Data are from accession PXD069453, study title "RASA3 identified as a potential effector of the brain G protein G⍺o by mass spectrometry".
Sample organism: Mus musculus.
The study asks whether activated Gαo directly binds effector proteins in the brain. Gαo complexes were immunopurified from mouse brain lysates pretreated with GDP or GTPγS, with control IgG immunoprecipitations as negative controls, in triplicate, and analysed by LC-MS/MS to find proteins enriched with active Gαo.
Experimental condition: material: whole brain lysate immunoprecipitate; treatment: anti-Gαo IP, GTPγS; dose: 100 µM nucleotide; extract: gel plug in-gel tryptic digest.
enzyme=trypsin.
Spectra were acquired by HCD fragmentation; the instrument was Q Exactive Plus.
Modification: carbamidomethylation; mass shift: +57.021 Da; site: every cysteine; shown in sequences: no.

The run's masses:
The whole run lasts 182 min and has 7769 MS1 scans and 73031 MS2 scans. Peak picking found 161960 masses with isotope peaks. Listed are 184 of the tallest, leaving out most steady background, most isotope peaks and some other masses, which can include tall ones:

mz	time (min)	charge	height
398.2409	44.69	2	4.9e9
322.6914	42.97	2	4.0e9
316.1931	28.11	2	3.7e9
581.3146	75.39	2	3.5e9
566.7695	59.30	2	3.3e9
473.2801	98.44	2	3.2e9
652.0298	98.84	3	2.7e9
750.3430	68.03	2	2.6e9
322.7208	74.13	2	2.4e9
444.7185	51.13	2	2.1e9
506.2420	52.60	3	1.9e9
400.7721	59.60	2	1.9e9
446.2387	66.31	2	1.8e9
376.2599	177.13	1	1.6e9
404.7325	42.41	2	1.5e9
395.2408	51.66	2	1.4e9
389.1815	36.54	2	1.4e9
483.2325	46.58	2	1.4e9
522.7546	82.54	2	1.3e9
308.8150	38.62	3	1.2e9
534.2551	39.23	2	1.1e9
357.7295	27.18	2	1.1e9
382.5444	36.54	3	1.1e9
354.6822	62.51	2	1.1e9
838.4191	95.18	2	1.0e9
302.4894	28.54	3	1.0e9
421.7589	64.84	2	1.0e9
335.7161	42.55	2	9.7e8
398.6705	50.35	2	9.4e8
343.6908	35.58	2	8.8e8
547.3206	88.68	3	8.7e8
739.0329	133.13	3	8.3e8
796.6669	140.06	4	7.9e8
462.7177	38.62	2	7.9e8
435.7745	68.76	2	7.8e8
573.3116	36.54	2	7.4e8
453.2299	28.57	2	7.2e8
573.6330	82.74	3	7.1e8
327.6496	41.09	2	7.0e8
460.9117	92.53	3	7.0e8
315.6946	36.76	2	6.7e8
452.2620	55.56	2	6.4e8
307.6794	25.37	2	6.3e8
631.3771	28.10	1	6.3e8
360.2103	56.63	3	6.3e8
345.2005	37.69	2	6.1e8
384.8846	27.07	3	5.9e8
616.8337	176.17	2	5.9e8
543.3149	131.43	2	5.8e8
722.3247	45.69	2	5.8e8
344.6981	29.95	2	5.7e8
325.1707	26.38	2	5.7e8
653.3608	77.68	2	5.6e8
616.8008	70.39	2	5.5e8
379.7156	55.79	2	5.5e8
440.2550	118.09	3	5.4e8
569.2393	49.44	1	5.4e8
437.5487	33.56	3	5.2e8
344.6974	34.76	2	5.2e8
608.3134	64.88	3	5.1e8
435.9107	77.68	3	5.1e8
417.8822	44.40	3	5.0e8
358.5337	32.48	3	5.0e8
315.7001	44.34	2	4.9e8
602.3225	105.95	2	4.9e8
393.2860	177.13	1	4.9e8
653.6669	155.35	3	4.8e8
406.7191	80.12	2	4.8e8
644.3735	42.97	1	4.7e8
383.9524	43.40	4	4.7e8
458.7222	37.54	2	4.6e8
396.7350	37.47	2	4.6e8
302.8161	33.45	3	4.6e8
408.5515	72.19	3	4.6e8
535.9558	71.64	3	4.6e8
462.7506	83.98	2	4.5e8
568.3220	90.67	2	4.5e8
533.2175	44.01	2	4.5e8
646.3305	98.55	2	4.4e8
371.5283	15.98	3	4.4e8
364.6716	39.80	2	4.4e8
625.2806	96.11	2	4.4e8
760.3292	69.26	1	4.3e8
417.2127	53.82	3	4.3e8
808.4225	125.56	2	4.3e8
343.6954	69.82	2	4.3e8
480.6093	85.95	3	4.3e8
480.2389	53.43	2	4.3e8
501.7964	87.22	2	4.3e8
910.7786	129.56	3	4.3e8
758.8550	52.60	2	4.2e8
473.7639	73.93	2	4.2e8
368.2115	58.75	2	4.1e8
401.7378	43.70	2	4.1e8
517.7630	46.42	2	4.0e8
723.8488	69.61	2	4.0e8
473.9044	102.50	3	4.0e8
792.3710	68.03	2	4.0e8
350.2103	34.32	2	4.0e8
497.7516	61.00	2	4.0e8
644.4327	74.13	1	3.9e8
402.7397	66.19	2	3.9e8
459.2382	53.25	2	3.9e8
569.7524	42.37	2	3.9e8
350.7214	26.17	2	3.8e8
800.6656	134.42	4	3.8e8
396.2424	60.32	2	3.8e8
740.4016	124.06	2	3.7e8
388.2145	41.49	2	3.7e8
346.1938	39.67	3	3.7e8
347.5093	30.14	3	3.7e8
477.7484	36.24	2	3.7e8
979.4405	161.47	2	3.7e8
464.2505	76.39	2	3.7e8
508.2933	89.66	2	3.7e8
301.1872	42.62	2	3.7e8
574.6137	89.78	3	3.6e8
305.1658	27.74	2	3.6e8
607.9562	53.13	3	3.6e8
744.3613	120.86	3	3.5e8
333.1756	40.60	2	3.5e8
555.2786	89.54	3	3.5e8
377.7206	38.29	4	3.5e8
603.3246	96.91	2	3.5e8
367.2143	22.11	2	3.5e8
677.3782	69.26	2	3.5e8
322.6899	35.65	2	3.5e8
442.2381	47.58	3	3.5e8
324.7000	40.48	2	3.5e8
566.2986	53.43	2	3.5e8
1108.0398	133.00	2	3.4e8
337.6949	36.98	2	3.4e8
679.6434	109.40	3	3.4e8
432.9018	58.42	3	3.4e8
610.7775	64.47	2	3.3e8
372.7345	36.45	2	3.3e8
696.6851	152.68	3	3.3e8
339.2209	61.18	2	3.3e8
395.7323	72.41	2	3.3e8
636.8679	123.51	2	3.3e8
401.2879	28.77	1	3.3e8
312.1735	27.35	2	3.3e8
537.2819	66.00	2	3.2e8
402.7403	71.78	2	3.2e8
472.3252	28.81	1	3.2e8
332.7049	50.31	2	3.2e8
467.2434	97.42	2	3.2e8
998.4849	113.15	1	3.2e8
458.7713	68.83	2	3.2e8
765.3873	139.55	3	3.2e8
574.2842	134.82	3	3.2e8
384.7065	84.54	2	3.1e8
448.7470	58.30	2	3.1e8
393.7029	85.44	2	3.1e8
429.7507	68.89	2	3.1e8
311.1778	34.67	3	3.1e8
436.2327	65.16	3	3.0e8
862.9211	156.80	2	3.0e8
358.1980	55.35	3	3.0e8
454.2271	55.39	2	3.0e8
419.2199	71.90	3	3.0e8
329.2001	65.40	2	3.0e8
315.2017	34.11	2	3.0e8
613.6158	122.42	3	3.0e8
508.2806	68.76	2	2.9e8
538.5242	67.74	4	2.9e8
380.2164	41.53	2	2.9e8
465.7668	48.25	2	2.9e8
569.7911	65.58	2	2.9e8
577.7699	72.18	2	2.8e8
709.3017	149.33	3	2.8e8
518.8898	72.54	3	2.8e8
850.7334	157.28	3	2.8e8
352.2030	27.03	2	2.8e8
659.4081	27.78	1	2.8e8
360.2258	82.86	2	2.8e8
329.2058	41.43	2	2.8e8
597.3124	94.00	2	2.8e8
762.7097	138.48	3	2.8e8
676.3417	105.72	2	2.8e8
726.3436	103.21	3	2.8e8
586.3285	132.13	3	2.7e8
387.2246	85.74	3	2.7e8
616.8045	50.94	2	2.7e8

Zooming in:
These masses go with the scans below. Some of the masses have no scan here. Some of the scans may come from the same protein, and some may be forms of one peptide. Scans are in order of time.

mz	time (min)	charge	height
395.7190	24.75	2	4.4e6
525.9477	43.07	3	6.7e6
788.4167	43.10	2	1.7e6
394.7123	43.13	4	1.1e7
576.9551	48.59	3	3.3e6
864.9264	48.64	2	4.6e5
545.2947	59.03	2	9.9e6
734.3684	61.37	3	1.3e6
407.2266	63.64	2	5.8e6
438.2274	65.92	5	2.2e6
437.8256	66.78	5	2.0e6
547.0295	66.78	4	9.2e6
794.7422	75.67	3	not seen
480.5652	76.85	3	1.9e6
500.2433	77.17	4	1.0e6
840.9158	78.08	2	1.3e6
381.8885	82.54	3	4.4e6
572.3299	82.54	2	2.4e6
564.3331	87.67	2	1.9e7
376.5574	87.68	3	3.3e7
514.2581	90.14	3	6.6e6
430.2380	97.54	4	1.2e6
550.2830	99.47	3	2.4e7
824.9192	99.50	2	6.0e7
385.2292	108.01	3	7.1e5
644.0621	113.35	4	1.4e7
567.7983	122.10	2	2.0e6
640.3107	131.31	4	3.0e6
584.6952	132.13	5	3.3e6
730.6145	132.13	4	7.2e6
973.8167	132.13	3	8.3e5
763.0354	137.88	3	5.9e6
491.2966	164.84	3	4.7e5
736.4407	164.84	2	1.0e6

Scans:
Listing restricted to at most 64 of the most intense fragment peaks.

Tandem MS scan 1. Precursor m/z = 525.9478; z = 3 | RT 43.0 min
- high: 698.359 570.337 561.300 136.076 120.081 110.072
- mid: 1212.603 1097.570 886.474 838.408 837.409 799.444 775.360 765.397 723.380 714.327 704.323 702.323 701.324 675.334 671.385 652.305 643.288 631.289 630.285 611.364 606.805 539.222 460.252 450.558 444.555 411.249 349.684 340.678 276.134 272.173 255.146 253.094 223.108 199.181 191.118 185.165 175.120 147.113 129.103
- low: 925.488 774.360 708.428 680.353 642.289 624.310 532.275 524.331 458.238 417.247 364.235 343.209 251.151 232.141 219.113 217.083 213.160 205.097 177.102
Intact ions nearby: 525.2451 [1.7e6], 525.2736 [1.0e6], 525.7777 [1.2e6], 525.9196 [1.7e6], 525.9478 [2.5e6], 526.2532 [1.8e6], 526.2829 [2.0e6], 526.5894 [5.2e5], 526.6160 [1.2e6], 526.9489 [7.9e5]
Assignment: LIHDTANIHTSTPR
Confidence: firm, 99%
Alternatives: none
Source protein: WD repeat-containing protein 47 (Wdr47, Q8CGF6)
Peaks accounted for: immonium H at 110.072, y1 at 175.120, a2 at 199.181, y2-NH3 at 255.146, y2 at 272.173, y6-H2O 2+ at 340.678, y6 2+ at 349.684, b3 at 364.235, y12 3+ at 450.558, y4 at 460.252, y5 at 561.300, y11 2+ at 606.805, y12 2+ at 675.334, y6-H2O at 680.353, y6 at 698.359, b7 at 765.397, y8 at 925.488, y10 at 1097.570, y11 at 1212.603

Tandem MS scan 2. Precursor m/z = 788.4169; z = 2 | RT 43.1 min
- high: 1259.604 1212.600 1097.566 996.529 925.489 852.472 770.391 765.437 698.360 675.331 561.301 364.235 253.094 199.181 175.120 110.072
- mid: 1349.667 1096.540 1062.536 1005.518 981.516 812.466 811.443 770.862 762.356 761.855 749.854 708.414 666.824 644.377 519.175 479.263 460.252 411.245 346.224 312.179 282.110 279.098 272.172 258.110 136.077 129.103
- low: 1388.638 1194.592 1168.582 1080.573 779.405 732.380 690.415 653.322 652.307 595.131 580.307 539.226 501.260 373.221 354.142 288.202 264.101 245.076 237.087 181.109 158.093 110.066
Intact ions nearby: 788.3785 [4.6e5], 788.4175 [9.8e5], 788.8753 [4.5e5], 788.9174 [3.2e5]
The same neutral mass as scan 1, at another charge and at about the same time. The peaks in common include that scan's y2, y4, y5, y6, y8, y10, y11 and y12 2+.
Assignment: LIHDTANIHTSTPR
Confidence: firm, 99%
Alternatives: none
Source protein: WD repeat-containing protein 47 (Wdr47, Q8CGF6)
Peaks accounted for: immonium H at 110.072, y1-NH3 at 158.093, y1 at 175.120, a2 at 199.181, HD internal at 253.094, y2 at 272.172, b3-H2O at 346.224, HDT internal at 354.142, b3 at 364.235, y3 at 373.221, y4 at 460.252, b4 at 479.263, y5 at 561.301, b5 at 580.307, y12-NH3 2+ at 666.824, y12 2+ at 675.331, y6 at 698.360, p-H2O 2+ at 779.405, y7 at 811.443, y8 at 925.489, y9 at 996.529, y10 at 1097.566, y11-H2O at 1194.592, y11 at 1212.600, y12 at 1349.667

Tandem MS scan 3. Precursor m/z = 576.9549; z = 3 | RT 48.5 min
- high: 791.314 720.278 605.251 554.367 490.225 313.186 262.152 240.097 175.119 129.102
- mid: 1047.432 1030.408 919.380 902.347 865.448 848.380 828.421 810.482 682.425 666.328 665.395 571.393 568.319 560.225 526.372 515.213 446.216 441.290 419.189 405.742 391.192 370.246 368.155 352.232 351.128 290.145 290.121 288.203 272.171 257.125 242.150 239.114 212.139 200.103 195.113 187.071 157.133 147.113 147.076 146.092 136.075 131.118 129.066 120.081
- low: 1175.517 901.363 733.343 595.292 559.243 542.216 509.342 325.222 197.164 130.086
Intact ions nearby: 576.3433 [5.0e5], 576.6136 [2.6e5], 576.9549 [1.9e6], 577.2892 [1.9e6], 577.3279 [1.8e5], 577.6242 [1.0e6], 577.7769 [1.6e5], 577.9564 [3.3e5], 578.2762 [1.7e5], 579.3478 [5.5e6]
Assignment: KIQALQQQADDAEDR
Confidence: firm, 99%
Alternatives: none
Source protein: Tropomyosin alpha-4 chain (Tpm4, Q6IRU2)
Peaks accounted for: y1 at 175.119, AD internal at 187.071, QA internal at 200.103, b4-H2O 2+ at 212.139, IQ internal at 242.150, QQ internal at 257.125, y2 at 290.145, IQA internal at 313.186, b3-H2O at 352.232, b3 at 370.246, b7 2+ at 405.742, y3 at 419.189, y4 at 490.225, y9-H2O 2+ at 515.213, a5 at 526.372, b5 at 554.367, y5 at 605.251, b6-NH3 at 665.395, b6 at 682.425, y6 at 720.278, y7 at 791.314, b7 at 810.482, y8-H2O at 901.363, y8-NH3 at 902.347, y8 at 919.380, y9-NH3 at 1030.408, y9 at 1047.432

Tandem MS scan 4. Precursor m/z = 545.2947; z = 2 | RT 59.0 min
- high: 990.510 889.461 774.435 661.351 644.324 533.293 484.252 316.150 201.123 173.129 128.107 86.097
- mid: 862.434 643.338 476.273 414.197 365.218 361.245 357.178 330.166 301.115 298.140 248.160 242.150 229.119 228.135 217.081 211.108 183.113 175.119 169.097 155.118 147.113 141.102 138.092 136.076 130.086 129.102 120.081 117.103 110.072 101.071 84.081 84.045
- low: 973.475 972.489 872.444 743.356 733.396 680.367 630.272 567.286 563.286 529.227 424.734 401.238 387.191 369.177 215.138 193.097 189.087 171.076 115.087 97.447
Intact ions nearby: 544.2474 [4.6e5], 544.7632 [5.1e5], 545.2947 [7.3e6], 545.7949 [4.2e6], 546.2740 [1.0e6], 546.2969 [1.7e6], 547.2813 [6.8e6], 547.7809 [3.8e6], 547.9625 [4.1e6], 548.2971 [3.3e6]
Assignment: VTDLQGDLTK
Confidence: firm, 99%
Alternatives: none
Source protein: WD repeat-containing protein 47 (Wdr47, Q8CGF6)
Peaks accounted for: immonium Q-NH3 at 84.045, immonium K-NH3 at 84.081, immonium L/I at 86.097, immonium Q at 101.071, y1-H2O at 129.102, y1-NH3 at 130.086, y1 at 147.113, a2 at 173.129, b2-H2O at 183.113, TD-CO internal at 189.087, b2 at 201.123, LT internal at 215.138, TD internal at 217.081, DL internal at 229.119, LQ internal at 242.150, y2 at 248.160, b3-H2O at 298.140, QGD internal at 301.115, b3 at 316.150, TDL internal at 330.166, DLQ internal at 357.178, y3 at 361.245, GDLT internal at 387.191, DLQG internal at 414.197, y4 at 476.273, y5 at 533.293, y6-H2O at 643.338, y6-NH3 at 644.324, y6 at 661.351, y7 at 774.435, y8-NH3 at 872.444, y8 at 889.461, y9-NH3 at 973.475, y9 at 990.510

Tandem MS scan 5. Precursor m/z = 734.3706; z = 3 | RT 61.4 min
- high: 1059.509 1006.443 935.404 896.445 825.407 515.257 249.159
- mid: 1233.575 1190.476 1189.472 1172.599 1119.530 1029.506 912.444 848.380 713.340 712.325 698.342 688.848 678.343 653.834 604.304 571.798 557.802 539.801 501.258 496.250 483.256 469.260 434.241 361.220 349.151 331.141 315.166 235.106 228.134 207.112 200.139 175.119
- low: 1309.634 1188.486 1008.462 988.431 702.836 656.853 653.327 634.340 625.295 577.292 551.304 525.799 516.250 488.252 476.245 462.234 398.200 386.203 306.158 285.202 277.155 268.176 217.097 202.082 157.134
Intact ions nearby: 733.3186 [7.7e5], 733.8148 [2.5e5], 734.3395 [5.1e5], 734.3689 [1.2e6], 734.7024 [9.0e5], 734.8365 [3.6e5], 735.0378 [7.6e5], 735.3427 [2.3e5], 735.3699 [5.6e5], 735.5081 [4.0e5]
Assignment: KRHEM[Oxidation]PPHIYAISESAYR
Confidence: firm, 99%
Alternatives: none
Source protein: Myosin-10 (Myh10, Q61879)
Peaks accounted for: y1 at 175.119, b2-NH3 at 268.176, b2 at 285.202, b6 2+ at 398.200, y4 at 496.250, b8 2+ at 515.257, b4 at 551.304, b9 2+ at 571.798, y5 at 625.295, b5-CH4SO at 634.340, b10 2+ at 653.327, b10 2+ isotope at 653.834, b11 2+ at 688.848, b5 at 698.342, y6 at 712.325, y7 at 825.407, y8 at 896.445, b8 at 1029.506, y9 at 1059.509, y10 at 1172.599

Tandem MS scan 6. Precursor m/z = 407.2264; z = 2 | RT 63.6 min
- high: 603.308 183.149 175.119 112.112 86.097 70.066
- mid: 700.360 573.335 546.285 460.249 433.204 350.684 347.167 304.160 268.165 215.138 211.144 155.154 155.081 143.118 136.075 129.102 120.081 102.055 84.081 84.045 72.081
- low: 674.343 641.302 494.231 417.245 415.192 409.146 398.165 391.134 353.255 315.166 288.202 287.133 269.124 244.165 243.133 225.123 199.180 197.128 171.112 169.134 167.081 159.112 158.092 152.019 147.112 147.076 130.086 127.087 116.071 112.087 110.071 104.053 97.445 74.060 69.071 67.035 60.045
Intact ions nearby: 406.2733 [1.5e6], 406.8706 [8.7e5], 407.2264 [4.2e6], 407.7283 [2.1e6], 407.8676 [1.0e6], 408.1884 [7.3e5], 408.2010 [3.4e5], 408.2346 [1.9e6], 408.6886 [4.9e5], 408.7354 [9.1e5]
Assignment: LGPEIER
Confidence: good, 95%
Alternatives: none
Source protein: Alpha-N-acetylgalactosaminide alpha-2,6-sialyltransferase 6 (St6galnac6, Q9JM95)
Peaks accounted for: immonium P at 70.066, immonium E-H2O at 84.045, immonium L/I at 86.097, immonium E at 102.055, immonium R-NH3 at 112.087, a2 at 143.118, y1-NH3 at 158.092, b2 at 171.112, y1 at 175.119, b3 at 268.165, y2-NH3 at 287.133, y2 at 304.160, y6 2+ at 350.684, y3 at 417.245, y4 at 546.285, y6 at 700.360

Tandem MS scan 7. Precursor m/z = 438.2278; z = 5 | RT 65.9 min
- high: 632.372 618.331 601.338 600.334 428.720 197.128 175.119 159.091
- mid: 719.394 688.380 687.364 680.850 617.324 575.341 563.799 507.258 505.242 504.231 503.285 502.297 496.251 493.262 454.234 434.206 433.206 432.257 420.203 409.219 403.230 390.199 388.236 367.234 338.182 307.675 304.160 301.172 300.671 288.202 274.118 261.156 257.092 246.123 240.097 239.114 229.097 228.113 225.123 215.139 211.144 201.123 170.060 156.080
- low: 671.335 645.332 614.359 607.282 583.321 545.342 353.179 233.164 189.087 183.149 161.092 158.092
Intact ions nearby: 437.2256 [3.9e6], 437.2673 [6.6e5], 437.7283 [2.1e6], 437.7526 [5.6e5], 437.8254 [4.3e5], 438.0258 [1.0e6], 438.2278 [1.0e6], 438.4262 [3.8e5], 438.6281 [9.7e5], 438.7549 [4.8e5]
Assignment: KRHEMPPHIYAISESAYR via the M+2 peak
Confidence: firm, 99%
Alternatives: none
Source protein: Myosin-10 (Myh10, Q61879)
Peaks accounted for: y1-NH3 at 158.092, y1 at 175.119, y2 at 338.182, b6 2+ at 390.199, y3 at 409.219, b11 3+ at 454.234, y4 at 496.251, b8 2+ at 507.258, b9 2+ at 563.799, y5-H2O at 607.282, b10 2+ at 645.332, b11 2+ at 680.850

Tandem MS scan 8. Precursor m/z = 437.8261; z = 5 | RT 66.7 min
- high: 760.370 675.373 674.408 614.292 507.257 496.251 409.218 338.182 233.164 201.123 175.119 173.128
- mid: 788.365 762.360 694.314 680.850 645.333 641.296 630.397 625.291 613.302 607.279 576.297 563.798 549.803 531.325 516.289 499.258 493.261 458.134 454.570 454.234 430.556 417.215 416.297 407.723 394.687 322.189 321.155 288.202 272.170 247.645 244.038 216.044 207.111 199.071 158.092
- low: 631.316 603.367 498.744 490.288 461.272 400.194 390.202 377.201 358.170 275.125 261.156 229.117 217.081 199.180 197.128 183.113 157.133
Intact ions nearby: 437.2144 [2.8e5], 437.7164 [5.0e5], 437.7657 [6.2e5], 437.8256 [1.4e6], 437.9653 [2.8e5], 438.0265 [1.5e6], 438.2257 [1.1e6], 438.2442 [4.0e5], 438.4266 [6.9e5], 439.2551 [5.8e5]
Against scan 5, the neutral mass is about 16.00 Da lighter. Recurring here: that scan's y1, y4 and y5. Moved by the same mass, divided by the ion's charge: that scan's b6 2+ to 390.202, b8 2+ to 507.257, b9 2+ to 563.798, b10 2+ to 645.333, b11 2+ to 680.850.
Assignment: KRHEMPPHIYAISESAYR
Confidence: firm, 99%
Alternatives: none
Source protein: Myosin-10 (Myh10, Q61879)
Peaks accounted for: y1-NH3 at 158.092, y1 at 175.119, y2-NH3 at 321.155, y2 at 338.182, b6 2+ at 390.202, y3 at 409.218, b10 3+ at 430.556, b11 3+ at 454.234, b11 3+ isotope at 454.570, IYAI internal at 461.272, y4 at 496.251, b8-NH3 2+ at 498.744, b8 2+ at 507.257, b9 2+ at 563.798, y5-H2O at 607.279, y5 at 625.291, b10 2+ at 645.333, b11 2+ at 680.850, y6-H2O at 694.314

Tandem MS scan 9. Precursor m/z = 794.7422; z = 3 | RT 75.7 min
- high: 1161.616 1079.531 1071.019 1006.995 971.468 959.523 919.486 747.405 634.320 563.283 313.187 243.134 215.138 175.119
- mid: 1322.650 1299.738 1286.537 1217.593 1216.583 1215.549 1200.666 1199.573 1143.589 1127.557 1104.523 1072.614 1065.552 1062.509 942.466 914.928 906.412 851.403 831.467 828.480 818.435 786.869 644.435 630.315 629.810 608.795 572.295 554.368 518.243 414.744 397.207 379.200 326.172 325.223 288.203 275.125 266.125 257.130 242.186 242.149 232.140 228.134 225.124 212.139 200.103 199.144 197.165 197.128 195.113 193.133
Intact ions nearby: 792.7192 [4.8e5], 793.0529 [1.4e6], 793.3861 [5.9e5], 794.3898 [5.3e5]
Against scan 3, the neutral mass is about 653.36 Da heavier. Recurring here: scan 3's b5 and y1. Moved by the same mass: that scan's y4 to 1143.589 (y10 here).
Assignment: KIQALQQQADDAEDRAQGLQR
Confidence: firm, 99%
Alternatives: none
Source protein: Tropomyosin alpha-4 chain (Tpm4, Q6IRU2)
Peaks accounted for: y1 at 175.119, b4-H2O 2+ at 212.139, b2 at 242.186, IQA internal at 313.187, y7 2+ at 414.744, b5 at 554.368, y10 2+ at 572.295, y11 2+ at 629.810, y11 2+ isotope at 630.315, y14 2+ at 786.869, y7 at 828.480, y16-NH3 2+ at 906.412, y16 2+ at 914.928, y17 2+ at 971.468, y18 2+ at 1006.995, y19-NH3 2+ at 1062.509, y19 2+ at 1071.019, y20 2+ at 1127.557, y10 at 1143.589

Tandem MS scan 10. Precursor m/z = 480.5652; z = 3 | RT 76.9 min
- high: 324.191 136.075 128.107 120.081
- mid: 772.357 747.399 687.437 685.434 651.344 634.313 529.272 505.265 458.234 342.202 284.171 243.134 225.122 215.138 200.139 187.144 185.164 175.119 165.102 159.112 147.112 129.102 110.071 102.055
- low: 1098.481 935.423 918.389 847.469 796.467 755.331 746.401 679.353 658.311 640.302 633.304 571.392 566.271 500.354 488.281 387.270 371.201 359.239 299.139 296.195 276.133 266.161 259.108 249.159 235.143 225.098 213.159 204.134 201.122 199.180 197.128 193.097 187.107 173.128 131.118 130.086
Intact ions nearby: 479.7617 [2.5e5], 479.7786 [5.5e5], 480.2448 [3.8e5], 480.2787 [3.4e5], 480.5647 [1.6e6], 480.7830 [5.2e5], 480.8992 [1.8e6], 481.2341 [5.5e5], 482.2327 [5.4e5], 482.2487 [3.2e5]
Assignment: no peptide assigned

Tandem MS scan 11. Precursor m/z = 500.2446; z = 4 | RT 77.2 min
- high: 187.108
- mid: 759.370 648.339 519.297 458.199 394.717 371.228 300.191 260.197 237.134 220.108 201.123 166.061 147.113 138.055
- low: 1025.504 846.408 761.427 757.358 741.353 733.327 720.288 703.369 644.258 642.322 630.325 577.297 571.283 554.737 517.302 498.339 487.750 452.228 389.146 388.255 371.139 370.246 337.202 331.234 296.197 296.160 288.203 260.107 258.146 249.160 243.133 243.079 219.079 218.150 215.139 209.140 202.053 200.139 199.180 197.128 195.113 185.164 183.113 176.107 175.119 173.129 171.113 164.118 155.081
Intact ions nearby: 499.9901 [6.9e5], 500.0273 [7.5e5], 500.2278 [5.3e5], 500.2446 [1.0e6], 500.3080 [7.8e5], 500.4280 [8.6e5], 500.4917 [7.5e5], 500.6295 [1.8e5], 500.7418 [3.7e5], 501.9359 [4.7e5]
Assignment: AM[Oxidation]KDEEKM[Oxidation]EILEMQLK
Confidence: firm, 98%
Alternatives: none
Source protein: Tropomyosin alpha-4 chain (Tpm4, Q6IRU2)
Peaks accounted for: y1 at 147.113, b2-CH4SO at 155.081, b2 at 219.079, y2 at 260.197, y3-H2O at 370.246, y3-NH3 at 371.228, y3 at 388.255, y4 at 519.297, y5-H2O at 630.325, y5 at 648.339, b6 at 720.288, y6 at 761.427

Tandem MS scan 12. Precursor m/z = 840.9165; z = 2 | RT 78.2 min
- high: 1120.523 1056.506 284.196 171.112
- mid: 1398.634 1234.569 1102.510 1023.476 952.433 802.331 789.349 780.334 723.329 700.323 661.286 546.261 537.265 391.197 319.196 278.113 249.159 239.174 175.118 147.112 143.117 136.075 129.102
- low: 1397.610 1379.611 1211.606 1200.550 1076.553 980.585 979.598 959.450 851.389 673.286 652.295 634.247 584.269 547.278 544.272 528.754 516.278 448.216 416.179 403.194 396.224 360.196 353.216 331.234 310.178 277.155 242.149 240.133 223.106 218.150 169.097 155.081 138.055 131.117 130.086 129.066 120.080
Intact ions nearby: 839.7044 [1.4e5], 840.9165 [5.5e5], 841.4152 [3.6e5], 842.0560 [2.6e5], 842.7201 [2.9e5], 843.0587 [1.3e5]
Assignment: AVIYNPATQADW[Dioxidation]TAK
Confidence: good, 90%
Alternatives: none
Source protein: Myosin-10 (Myh10, Q61879)
Peaks accounted for: y1-H2O at 129.102, y1-NH3 at 130.086, immonium Y at 136.075, a2 at 143.117, y1 at 147.112, PA internal at 169.097, b2 at 171.112, y2 at 218.150, IY-CO internal at 249.159, IY internal at 277.155, YN internal at 278.113, b3 at 284.196, y3 at 319.196, IYN internal at 391.197, TQAD internal at 416.179, y4 at 537.265, b5-NH3 at 544.272, PATQAD internal at 584.269, y5 at 652.295, y6 at 723.329, y7 at 851.389, y8 at 952.433, y9 at 1023.476, y10-H2O at 1102.510, y10 at 1120.523, y11 at 1234.569, y12-H2O at 1379.611

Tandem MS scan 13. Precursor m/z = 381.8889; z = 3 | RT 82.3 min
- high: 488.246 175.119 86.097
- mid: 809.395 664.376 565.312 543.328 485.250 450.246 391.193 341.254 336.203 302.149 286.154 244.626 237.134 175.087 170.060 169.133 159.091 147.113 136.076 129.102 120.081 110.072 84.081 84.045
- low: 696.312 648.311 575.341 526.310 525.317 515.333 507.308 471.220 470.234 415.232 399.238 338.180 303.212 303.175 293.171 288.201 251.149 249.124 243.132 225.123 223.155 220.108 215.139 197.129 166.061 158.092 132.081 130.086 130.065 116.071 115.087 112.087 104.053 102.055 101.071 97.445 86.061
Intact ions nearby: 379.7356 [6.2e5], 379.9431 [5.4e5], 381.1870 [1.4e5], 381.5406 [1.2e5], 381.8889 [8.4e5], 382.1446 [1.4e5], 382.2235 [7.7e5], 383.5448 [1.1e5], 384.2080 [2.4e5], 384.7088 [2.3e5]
Assignment: KLVW[Oxidation]IPSER
Confidence: good, 90%
Alternatives: none
Source protein: Myosin-10 (Myh10, Q61879)
Peaks accounted for: immonium E-H2O at 84.045, immonium K-NH3 at 84.081, immonium L/I at 86.097, immonium E at 102.055, immonium R-NH3 at 112.087, y1-NH3 at 158.092, immonium W at 159.091, y1 at 175.119, y4 2+ at 244.626, y2-H2O at 286.154, VW[Oxidation] internal at 302.149, b3 at 341.254, y3 at 391.193, LVW[Oxidation] internal at 415.232, y4-H2O at 470.234, y4-NH3 at 471.220, y4 at 488.246, a4 at 515.333, b4-H2O at 525.317, b4 at 543.328

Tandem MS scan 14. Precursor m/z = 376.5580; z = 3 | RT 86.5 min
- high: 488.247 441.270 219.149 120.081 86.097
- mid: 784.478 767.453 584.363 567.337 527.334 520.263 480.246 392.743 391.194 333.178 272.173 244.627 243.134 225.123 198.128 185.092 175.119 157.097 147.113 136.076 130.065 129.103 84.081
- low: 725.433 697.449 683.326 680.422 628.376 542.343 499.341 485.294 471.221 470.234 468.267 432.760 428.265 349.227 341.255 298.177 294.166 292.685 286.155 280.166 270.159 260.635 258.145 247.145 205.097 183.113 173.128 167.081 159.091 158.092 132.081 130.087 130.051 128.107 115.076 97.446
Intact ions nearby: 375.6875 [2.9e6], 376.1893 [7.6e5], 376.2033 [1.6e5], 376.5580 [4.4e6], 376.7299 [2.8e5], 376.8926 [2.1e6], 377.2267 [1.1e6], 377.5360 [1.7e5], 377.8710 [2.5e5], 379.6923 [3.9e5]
Compared with scan 13, this peptide measures about 15.99 Da lighter. The peaks in common include that scan's b3, y1, y3, y4 and y4 2+. Moved by the same mass: scan 13's b4 to 527.334.
Assignment: KLVWIPSER
Confidence: firm, 99%
Alternatives: none
Source protein: Myosin-10 (Myh10, Q61879)
Peaks accounted for: immonium K-NH3 at 84.081, immonium L/I at 86.097, y1-NH3 at 158.092, immonium W at 159.091, y1 at 175.119, y4 2+ at 244.627, IPS-H2O internal at 280.166, y2-H2O at 286.155, IPS internal at 298.177, b3 at 341.255, y3 at 391.194, b8-H2O 2+ at 468.267, y4-H2O at 470.234, y4-NH3 at 471.221, y4 at 488.247, a4 at 499.341, b4 at 527.334

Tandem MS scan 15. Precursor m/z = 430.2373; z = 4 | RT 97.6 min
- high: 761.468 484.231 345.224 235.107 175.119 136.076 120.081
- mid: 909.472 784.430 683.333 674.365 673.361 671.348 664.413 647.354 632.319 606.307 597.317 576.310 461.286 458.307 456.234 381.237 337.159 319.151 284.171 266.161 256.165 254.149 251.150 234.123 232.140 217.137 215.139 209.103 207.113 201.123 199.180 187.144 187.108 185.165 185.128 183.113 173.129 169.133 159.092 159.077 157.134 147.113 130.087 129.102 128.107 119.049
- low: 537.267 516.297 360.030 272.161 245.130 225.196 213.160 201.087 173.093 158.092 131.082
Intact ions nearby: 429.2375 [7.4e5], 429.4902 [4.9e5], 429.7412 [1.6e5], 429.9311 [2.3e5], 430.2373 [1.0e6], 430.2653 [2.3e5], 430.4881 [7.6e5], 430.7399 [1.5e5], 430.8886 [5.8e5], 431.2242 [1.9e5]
Assignment: HAQFLLVNFNHIHK
Confidence: firm, 99%
Alternatives: none
Source protein: Phosphatidylinositol 4-kinase alpha (Pi4ka, E9Q3L2)
Peaks accounted for: immonium F at 120.081, y1-H2O at 129.102, y1-NH3 at 130.087, y1 at 147.113, b2 at 209.103, y2-H2O at 266.161, y2 at 284.171, b3-H2O at 319.151, b3 at 337.159, a4 at 456.234, b4 at 484.231, b5 at 597.317, y7 at 909.472

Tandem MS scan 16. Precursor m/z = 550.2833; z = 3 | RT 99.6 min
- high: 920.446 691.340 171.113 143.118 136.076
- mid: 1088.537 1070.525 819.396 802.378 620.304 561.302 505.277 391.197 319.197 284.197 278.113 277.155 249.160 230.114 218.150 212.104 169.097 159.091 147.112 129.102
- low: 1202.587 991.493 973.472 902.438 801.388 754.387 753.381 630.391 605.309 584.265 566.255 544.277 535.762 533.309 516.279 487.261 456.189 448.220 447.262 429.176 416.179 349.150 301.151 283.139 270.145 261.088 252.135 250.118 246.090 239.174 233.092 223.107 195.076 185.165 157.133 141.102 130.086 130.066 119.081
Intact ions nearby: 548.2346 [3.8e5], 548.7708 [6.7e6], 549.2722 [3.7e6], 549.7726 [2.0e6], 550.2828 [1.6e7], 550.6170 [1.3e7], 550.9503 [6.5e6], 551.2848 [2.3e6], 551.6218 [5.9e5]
Against scan 12, this peptide measures about 31.99 Da lighter. Recurring here: scan 12's b2, b3, y1, y2 and y3. Shifted by that mass: that scan's y4 to 505.277, y5 to 620.304, y6 to 691.340, y7 to 819.396, y8 to 920.446.
Assignment: AVIYNPATQADWTAK
Confidence: firm, 99%
Alternatives: none
Source protein: Myosin-10 (Myh10, Q61879)
Peaks accounted for: y1-H2O at 129.102, y1-NH3 at 130.086, immonium Y at 136.076, PA-CO internal at 141.102, a2 at 143.118, y1 at 147.112, immonium W at 159.091, PA internal at 169.097, b2 at 171.113, NP internal at 212.104, y2 at 218.150, TQ internal at 230.114, IY-CO internal at 249.160, YN-CO internal at 250.118, PAT-H2O internal at 252.135, PAT internal at 270.145, IY internal at 277.155, YN internal at 278.113, NPA internal at 283.139, b3 at 284.197, ATQ internal at 301.151, y3 at 319.197, IYN internal at 391.197, TQAD internal at 416.179, b4 at 447.262, y4-H2O at 487.261, y4 at 505.277, a5 at 533.309, y10-H2O 2+ at 535.762, p-H2O 3+ at 544.277, b5 at 561.302, PATQAD internal at 584.265, y5 at 620.304, y6 at 691.340, y7-H2O at 801.388, y7-NH3 at 802.378, y7 at 819.396, y8-H2O at 902.438, y8 at 920.446, y9-H2O at 973.472, y9 at 991.493, y10-H2O at 1070.525, y10 at 1088.537, y11 at 1202.587

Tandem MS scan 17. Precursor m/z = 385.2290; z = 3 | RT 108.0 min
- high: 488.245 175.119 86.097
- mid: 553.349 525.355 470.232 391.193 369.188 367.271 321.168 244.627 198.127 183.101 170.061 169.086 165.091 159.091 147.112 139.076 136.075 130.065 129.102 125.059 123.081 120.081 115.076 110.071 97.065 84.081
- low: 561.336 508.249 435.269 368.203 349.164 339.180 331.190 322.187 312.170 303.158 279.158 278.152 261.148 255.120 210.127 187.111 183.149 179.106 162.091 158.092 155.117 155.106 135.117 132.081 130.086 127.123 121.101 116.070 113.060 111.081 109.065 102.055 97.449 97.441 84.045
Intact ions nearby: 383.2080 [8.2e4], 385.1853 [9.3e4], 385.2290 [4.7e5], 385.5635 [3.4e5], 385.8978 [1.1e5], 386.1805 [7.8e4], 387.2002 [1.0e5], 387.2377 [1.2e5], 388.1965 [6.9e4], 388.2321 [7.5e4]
Assignment: unknown

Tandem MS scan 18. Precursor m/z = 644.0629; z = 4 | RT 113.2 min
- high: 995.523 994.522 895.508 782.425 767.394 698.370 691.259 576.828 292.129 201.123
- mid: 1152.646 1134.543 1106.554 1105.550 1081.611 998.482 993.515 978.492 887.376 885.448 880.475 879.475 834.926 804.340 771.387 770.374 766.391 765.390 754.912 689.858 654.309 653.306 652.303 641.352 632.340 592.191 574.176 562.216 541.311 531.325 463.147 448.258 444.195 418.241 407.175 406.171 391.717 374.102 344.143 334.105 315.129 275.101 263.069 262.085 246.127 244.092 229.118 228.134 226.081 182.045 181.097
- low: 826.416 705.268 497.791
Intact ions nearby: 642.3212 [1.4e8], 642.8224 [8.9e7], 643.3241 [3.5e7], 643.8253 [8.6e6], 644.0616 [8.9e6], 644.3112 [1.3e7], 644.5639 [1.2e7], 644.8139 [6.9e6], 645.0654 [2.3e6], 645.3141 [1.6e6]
Assignment: VEDM[Oxidation]AELTCLNEASVLHNLKDR
Confidence: firm, 99%
Alternatives: none
Source protein: Myosin-10 (Myh10, Q61879)
Peaks accounted for: a2 at 201.123, NE-H2O internal at 226.081, LN internal at 228.134, b2 at 229.118, NE internal at 244.092, TC internal at 262.085, DM[Oxidation] internal at 263.069, NEA internal at 315.129, DM[Oxidation]A internal at 334.105, b3 at 344.143, y6 2+ at 391.717, y3 at 418.241, y7 2+ at 448.258, EDM[Oxidation]A internal at 463.147, y8 2+ at 497.791, y4 at 531.325, y9 2+ at 541.311, b5 at 562.216, y10 2+ at 576.828, y11-H2O 2+ at 632.340, y11 2+ at 641.352, y12-NH3 2+ at 689.858, b6 at 691.259, y12 2+ at 698.370, y13 2+ at 754.912, y6 at 782.425, b7 at 804.340, y14-NH3 2+ at 826.416, y14 2+ at 834.926, y15 2+ at 885.448, b8-H2O at 887.376, y7 at 895.508, y9 at 1081.611, y19-H2O 2+ at 1106.554, y10 at 1152.646

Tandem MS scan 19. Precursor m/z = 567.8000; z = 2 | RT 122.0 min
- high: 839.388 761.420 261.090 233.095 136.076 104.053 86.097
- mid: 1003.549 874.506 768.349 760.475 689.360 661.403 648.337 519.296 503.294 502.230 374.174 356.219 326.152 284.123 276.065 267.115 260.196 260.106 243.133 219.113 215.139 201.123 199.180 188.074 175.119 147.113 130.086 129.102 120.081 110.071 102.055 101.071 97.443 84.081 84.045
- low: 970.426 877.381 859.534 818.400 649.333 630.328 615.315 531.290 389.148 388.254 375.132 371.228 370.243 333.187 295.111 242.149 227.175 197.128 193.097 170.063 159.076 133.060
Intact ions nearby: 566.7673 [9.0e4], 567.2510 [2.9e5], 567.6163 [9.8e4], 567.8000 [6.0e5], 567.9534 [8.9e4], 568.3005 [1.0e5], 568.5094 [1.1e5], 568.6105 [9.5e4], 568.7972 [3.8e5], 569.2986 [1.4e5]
Compared with scan 11, this peptide measures about 863.36 Da lighter. Recurring here: that scan's y1, y2, y3, y4, y5 and y6.
Assignment: MEILEMQLK
Confidence: firm, 99%
Alternatives: none
Source protein: Tropomyosin alpha-4 chain (Tpm4, Q6IRU2)
Peaks accounted for: immonium E-H2O at 84.045, immonium K-NH3 at 84.081, immonium L/I at 86.097, immonium Q at 101.071, immonium E at 102.055, immonium M at 104.053, y1-H2O at 129.102, y1-NH3 at 130.086, y1 at 147.113, IL-CO internal at 199.180, EI-CO internal at 215.139, IL internal at 227.175, a2 at 233.095, QL internal at 242.149, EI internal at 243.133, MQ internal at 260.106, y2 at 260.196, b2 at 261.090, EIL internal at 356.219, y3-H2O at 370.243, y3-NH3 at 371.228, b3 at 374.174, y3 at 388.254, EMQ internal at 389.148, LEMQ internal at 502.230, y4 at 519.296, y5-H2O at 630.328, y5 at 648.337, y6 at 761.420, y7 at 874.506, y8 at 1003.549

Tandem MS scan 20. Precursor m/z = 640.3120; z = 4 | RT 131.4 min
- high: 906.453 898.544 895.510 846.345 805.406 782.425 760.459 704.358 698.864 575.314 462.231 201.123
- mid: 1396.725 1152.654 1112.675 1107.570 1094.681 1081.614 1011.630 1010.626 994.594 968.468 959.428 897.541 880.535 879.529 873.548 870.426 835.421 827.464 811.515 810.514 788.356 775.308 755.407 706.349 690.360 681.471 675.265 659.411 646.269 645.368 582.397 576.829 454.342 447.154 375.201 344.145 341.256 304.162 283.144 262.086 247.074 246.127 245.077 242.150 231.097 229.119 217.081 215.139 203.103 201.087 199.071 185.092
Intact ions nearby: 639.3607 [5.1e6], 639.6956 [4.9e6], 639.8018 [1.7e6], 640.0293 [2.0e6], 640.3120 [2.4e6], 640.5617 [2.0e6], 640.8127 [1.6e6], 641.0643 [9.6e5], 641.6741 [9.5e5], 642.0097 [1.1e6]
Compared with scan 18, this peptide measures about 15.00 Da lighter. Shared peaks include scan 18's b2, b3, y6, y7, y9, y10 and y10 2+.
Assignment: VEDMAELTCLN[Deamidated]EASVLHNLKDR
Confidence: good, 95%
Alternatives: none
Source protein: Myosin-10 (Myh10, Q61879)
Peaks accounted for: a2 at 201.123, b2 at 229.119, b3 at 344.145, EDMA internal at 447.154, y10 2+ at 576.829, y5 at 645.368, b6 at 675.265, y12-NH3 2+ at 690.360, y12 2+ at 698.864, y13 2+ at 755.407, y6 at 782.425, b7 at 788.356, y14 2+ at 835.421, y7 at 895.510, y8 at 994.594, y9 at 1081.614, y10 at 1152.654, y12 at 1396.725

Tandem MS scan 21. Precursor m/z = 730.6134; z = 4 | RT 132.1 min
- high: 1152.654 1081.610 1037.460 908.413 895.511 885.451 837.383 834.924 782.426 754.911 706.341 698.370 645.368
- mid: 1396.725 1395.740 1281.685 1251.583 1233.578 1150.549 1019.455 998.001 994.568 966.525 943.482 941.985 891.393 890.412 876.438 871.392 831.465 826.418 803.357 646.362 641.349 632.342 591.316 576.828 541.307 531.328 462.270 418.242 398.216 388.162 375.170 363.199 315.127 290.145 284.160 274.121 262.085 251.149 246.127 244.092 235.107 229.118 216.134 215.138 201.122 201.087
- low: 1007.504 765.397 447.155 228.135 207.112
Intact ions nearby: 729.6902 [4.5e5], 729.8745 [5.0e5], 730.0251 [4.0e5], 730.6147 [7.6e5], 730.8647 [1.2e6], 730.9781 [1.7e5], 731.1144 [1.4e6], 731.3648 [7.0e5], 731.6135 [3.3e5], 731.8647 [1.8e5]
Against scan 18, this peptide measures about 346.20 Da heavier. The peaks in common include scan 18's y9 2+, y10, y10 2+, y11 2+, y12 2+, y13 2+, y14 2+ and y15 2+. Shifted by that mass: that scan's b5 to 908.413 (b8 here), b6 to 1037.460 (b9 here), b7 to 1150.549 (b10 here).
Assignment: FSKVEDMAELTCLNEASVLHNLKDR
Confidence: firm, 99%
Alternatives: none
Source protein: Myosin-10 (Myh10, Q61879)
Peaks accounted for: AE internal at 201.087, VE-CO internal at 201.122, a2 at 207.112, LT internal at 215.138, SK internal at 216.134, LN internal at 228.135, VE internal at 229.118, b2 at 235.107, NE internal at 244.092, CL-CO internal at 246.127, LH internal at 251.149, TC internal at 262.085, CL internal at 274.121, y2 at 290.145, NEA internal at 315.127, b3 at 363.199, LTC internal at 375.170, CLN internal at 388.162, y3 at 418.242, EDMA internal at 447.155, b4 at 462.270, y4 at 531.328, y9 2+ at 541.307, y10 2+ at 576.828, b5 at 591.316, y11-H2O 2+ at 632.342, y11 2+ at 641.349, y5 at 645.368, y12 2+ at 698.370, b6 at 706.341, y13 2+ at 754.911, y6-NH3 at 765.397, y6 at 782.426, y14-NH3 2+ at 826.418, y14 2+ at 834.924, b7 at 837.383, y15-H2O 2+ at 876.438, y15 2+ at 885.451, b8-H2O at 890.412, b8-NH3 at 891.393, y7 at 895.511, b8 at 908.413, y16 2+ at 941.985, y8 at 994.568, y17-NH3 2+ at 998.001, b9-H2O at 1019.455, b9 at 1037.460, y9 at 1081.610, b10 at 1150.549, y10 at 1152.654, b11-H2O at 1233.578, b11 at 1251.583, y11 at 1281.685, y12 at 1395.740

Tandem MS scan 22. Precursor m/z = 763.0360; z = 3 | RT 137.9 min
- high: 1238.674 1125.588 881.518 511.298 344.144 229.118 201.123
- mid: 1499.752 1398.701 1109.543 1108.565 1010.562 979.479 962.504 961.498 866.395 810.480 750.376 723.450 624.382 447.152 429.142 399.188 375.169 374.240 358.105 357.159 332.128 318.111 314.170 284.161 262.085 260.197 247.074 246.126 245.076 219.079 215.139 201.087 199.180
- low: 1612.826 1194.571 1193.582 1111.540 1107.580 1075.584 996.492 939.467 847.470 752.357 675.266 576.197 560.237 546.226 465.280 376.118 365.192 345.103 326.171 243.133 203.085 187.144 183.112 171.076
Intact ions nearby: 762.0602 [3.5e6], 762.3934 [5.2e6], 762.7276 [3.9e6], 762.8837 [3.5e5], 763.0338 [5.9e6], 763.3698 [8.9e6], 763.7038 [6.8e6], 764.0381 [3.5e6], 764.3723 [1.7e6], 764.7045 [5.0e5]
Relative to scan 20, the neutral mass is about 271.13 Da lighter. Recurring here: scan 20's b2, b3 and b6. Shifted by that mass: that scan's y5 to 374.240 (y3 here), y6 to 511.298 (y4 here), y7 to 624.382 (y5 here), y8 to 723.450 (y6 here), y9 to 810.480 (y7 here).
Assignment: VEDMAELTCLN[Deamidated]EASVLHNLK
Confidence: firm, 99%
Alternatives: none
Source protein: Myosin-10 (Myh10, Q61879) (or a close relative)
Peaks accounted for: LT-CO internal at 187.144, AE internal at 201.087, a2 at 201.123, MA internal at 203.085, LT internal at 215.139, DM-CO internal at 219.079, b2 at 229.118, EL internal at 243.133, ED internal at 245.076, DM internal at 247.074, y2 at 260.197, TC internal at 262.085, AEL internal at 314.170, DMA internal at 318.111, MAE internal at 332.128, b3 at 344.144, LTC-H2O internal at 357.159, EDM-H2O internal at 358.105, LHN internal at 365.192, y3 at 374.240, LTC internal at 375.169, EDM internal at 376.118, EDMA internal at 447.152, y4 at 511.298, b5 at 546.226, y5 at 624.382, b6 at 675.266, y6 at 723.450, y13 2+ at 750.376, y7 at 810.480, y8 at 881.518, y9 at 1010.562, y10-H2O at 1107.580, y10-NH3 at 1108.565, y10 at 1125.588, y11 at 1238.674, y12 at 1398.701, y13 at 1499.752, y14 at 1612.826

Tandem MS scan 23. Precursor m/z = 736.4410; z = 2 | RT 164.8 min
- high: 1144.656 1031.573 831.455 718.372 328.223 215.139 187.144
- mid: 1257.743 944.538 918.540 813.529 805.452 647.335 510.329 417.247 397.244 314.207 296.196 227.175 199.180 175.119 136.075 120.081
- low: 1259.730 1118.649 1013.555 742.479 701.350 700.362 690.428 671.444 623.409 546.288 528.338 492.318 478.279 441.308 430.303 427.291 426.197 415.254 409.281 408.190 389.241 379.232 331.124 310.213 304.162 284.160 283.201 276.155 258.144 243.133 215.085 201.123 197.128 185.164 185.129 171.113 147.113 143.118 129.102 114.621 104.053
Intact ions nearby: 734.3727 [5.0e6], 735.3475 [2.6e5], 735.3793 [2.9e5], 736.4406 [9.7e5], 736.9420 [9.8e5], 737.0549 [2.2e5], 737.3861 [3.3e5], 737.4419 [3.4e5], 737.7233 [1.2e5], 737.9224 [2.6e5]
Assignment: TLLLSLLATEIER
Confidence: firm, 99%
Alternatives: none
Source protein: Phosphatidylinositol 4-kinase alpha (Pi4ka, E9Q3L2)
Peaks accounted for: y1 at 175.119, LA internal at 185.129, a2 at 187.144, b2-H2O at 197.128, LL-CO internal at 199.180, LS internal at 201.123, b2 at 215.139, LL internal at 227.175, EI internal at 243.133, LLS-H2O internal at 296.196, y2 at 304.162, b3-H2O at 310.213, LLS internal at 314.207, b3 at 328.223, y3 at 417.247, LLLS internal at 427.291, b4 at 441.308, b5-H2O at 510.329, b5 at 528.338, y4 at 546.288, b6-H2O at 623.409, y5 at 647.335, y6-H2O at 700.362, y6-NH3 at 701.350, y6 at 718.372, y7 at 831.455, y8 at 944.538, y9-H2O at 1013.555, y9 at 1031.573, y10 at 1144.656, y11 at 1257.743

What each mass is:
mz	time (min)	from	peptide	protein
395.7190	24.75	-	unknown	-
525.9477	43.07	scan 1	LIHDTANIHTSTPR	Wdr47
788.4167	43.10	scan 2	LIHDTANIHTSTPR	Wdr47
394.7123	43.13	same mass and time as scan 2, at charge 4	LIHDTANIHTSTPR	Wdr47
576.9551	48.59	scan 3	KIQALQQQADDAEDR	Tpm4
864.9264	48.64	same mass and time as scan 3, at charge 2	KIQALQQQADDAEDR	Tpm4
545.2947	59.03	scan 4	VTDLQGDLTK	Wdr47
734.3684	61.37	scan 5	KRHEM[Oxidation]PPHIYAISESAYR	Myh10
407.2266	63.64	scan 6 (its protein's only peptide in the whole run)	LGPEIER	St6galnac6 (rests on one peptide)
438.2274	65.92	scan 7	KRHEMPPHIYAISESAYR via the M+2 peak	Myh10
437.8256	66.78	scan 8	KRHEMPPHIYAISESAYR	Myh10
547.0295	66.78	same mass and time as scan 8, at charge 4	KRHEMPPHIYAISESAYR	Myh10
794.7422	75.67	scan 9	KIQALQQQADDAEDRAQGLQR	Tpm4
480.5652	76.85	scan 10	unknown	-
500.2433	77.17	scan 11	AM[Oxidation]KDEEKM[Oxidation]EILEMQLK	Tpm4
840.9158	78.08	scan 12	AVIYNPATQADW[Dioxidation]TAK	Myh10
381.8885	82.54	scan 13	KLVW[Oxidation]IPSER	Myh10
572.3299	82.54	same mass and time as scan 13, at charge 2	KLVW[Oxidation]IPSER	Myh10
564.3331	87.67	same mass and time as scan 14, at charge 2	KLVWIPSER	Myh10
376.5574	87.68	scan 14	KLVWIPSER	Myh10
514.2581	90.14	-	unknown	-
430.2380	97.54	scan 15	HAQFLLVNFNHIHK	Pi4ka
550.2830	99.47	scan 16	AVIYNPATQADWTAK	Myh10
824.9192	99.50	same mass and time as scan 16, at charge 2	AVIYNPATQADWTAK	Myh10
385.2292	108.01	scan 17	unknown	-
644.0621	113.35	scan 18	VEDM[Oxidation]AELTCLNEASVLHNLKDR	Myh10
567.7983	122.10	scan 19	MEILEMQLK	Tpm4
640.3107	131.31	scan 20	VEDMAELTCLN[Deamidated]EASVLHNLKDR	Myh10
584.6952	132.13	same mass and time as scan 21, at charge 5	FSKVEDMAELTCLNEASVLHNLKDR	Myh10
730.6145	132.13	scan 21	FSKVEDMAELTCLNEASVLHNLKDR	Myh10
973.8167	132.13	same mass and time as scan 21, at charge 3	FSKVEDMAELTCLNEASVLHNLKDR	Myh10
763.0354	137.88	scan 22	VEDMAELTCLN[Deamidated]EASVLHNLK	Myh10 (or a close relative)
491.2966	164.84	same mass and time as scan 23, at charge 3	TLLLSLLATEIER	Pi4ka
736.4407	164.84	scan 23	TLLLSLLATEIER	Pi4ka

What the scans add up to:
- Scans 1, 2 and 4: 2 peptides of WD repeat-containing protein 47 (Wdr47, Q8CGF6). These scans cover residues 532-545 and 869-878 of its 920 residues.
- Scans 3, 9, 11 and 19: 4 peptides of Tropomyosin alpha-4 chain (Tpm4, Q6IRU2). These scans cover residues 13-33 and 98-113 of its 248 residues.
- Scans 5, 7, 8, 12, 13, 14, 16, 18, 20, 21 and 22: 6 peptides of Myosin-10 (Myh10, Q61879). These scans cover residues 19-42, 84-108 and 146-163 of its 1976 residues. 1 of the peptides could also come from a close relative.
- Scans 15 and 23: 2 peptides of Phosphatidylinositol 4-kinase alpha (Pi4ka, E9Q3L2). These scans cover residues 970-983 and 1493-1505 of its 2105 residues.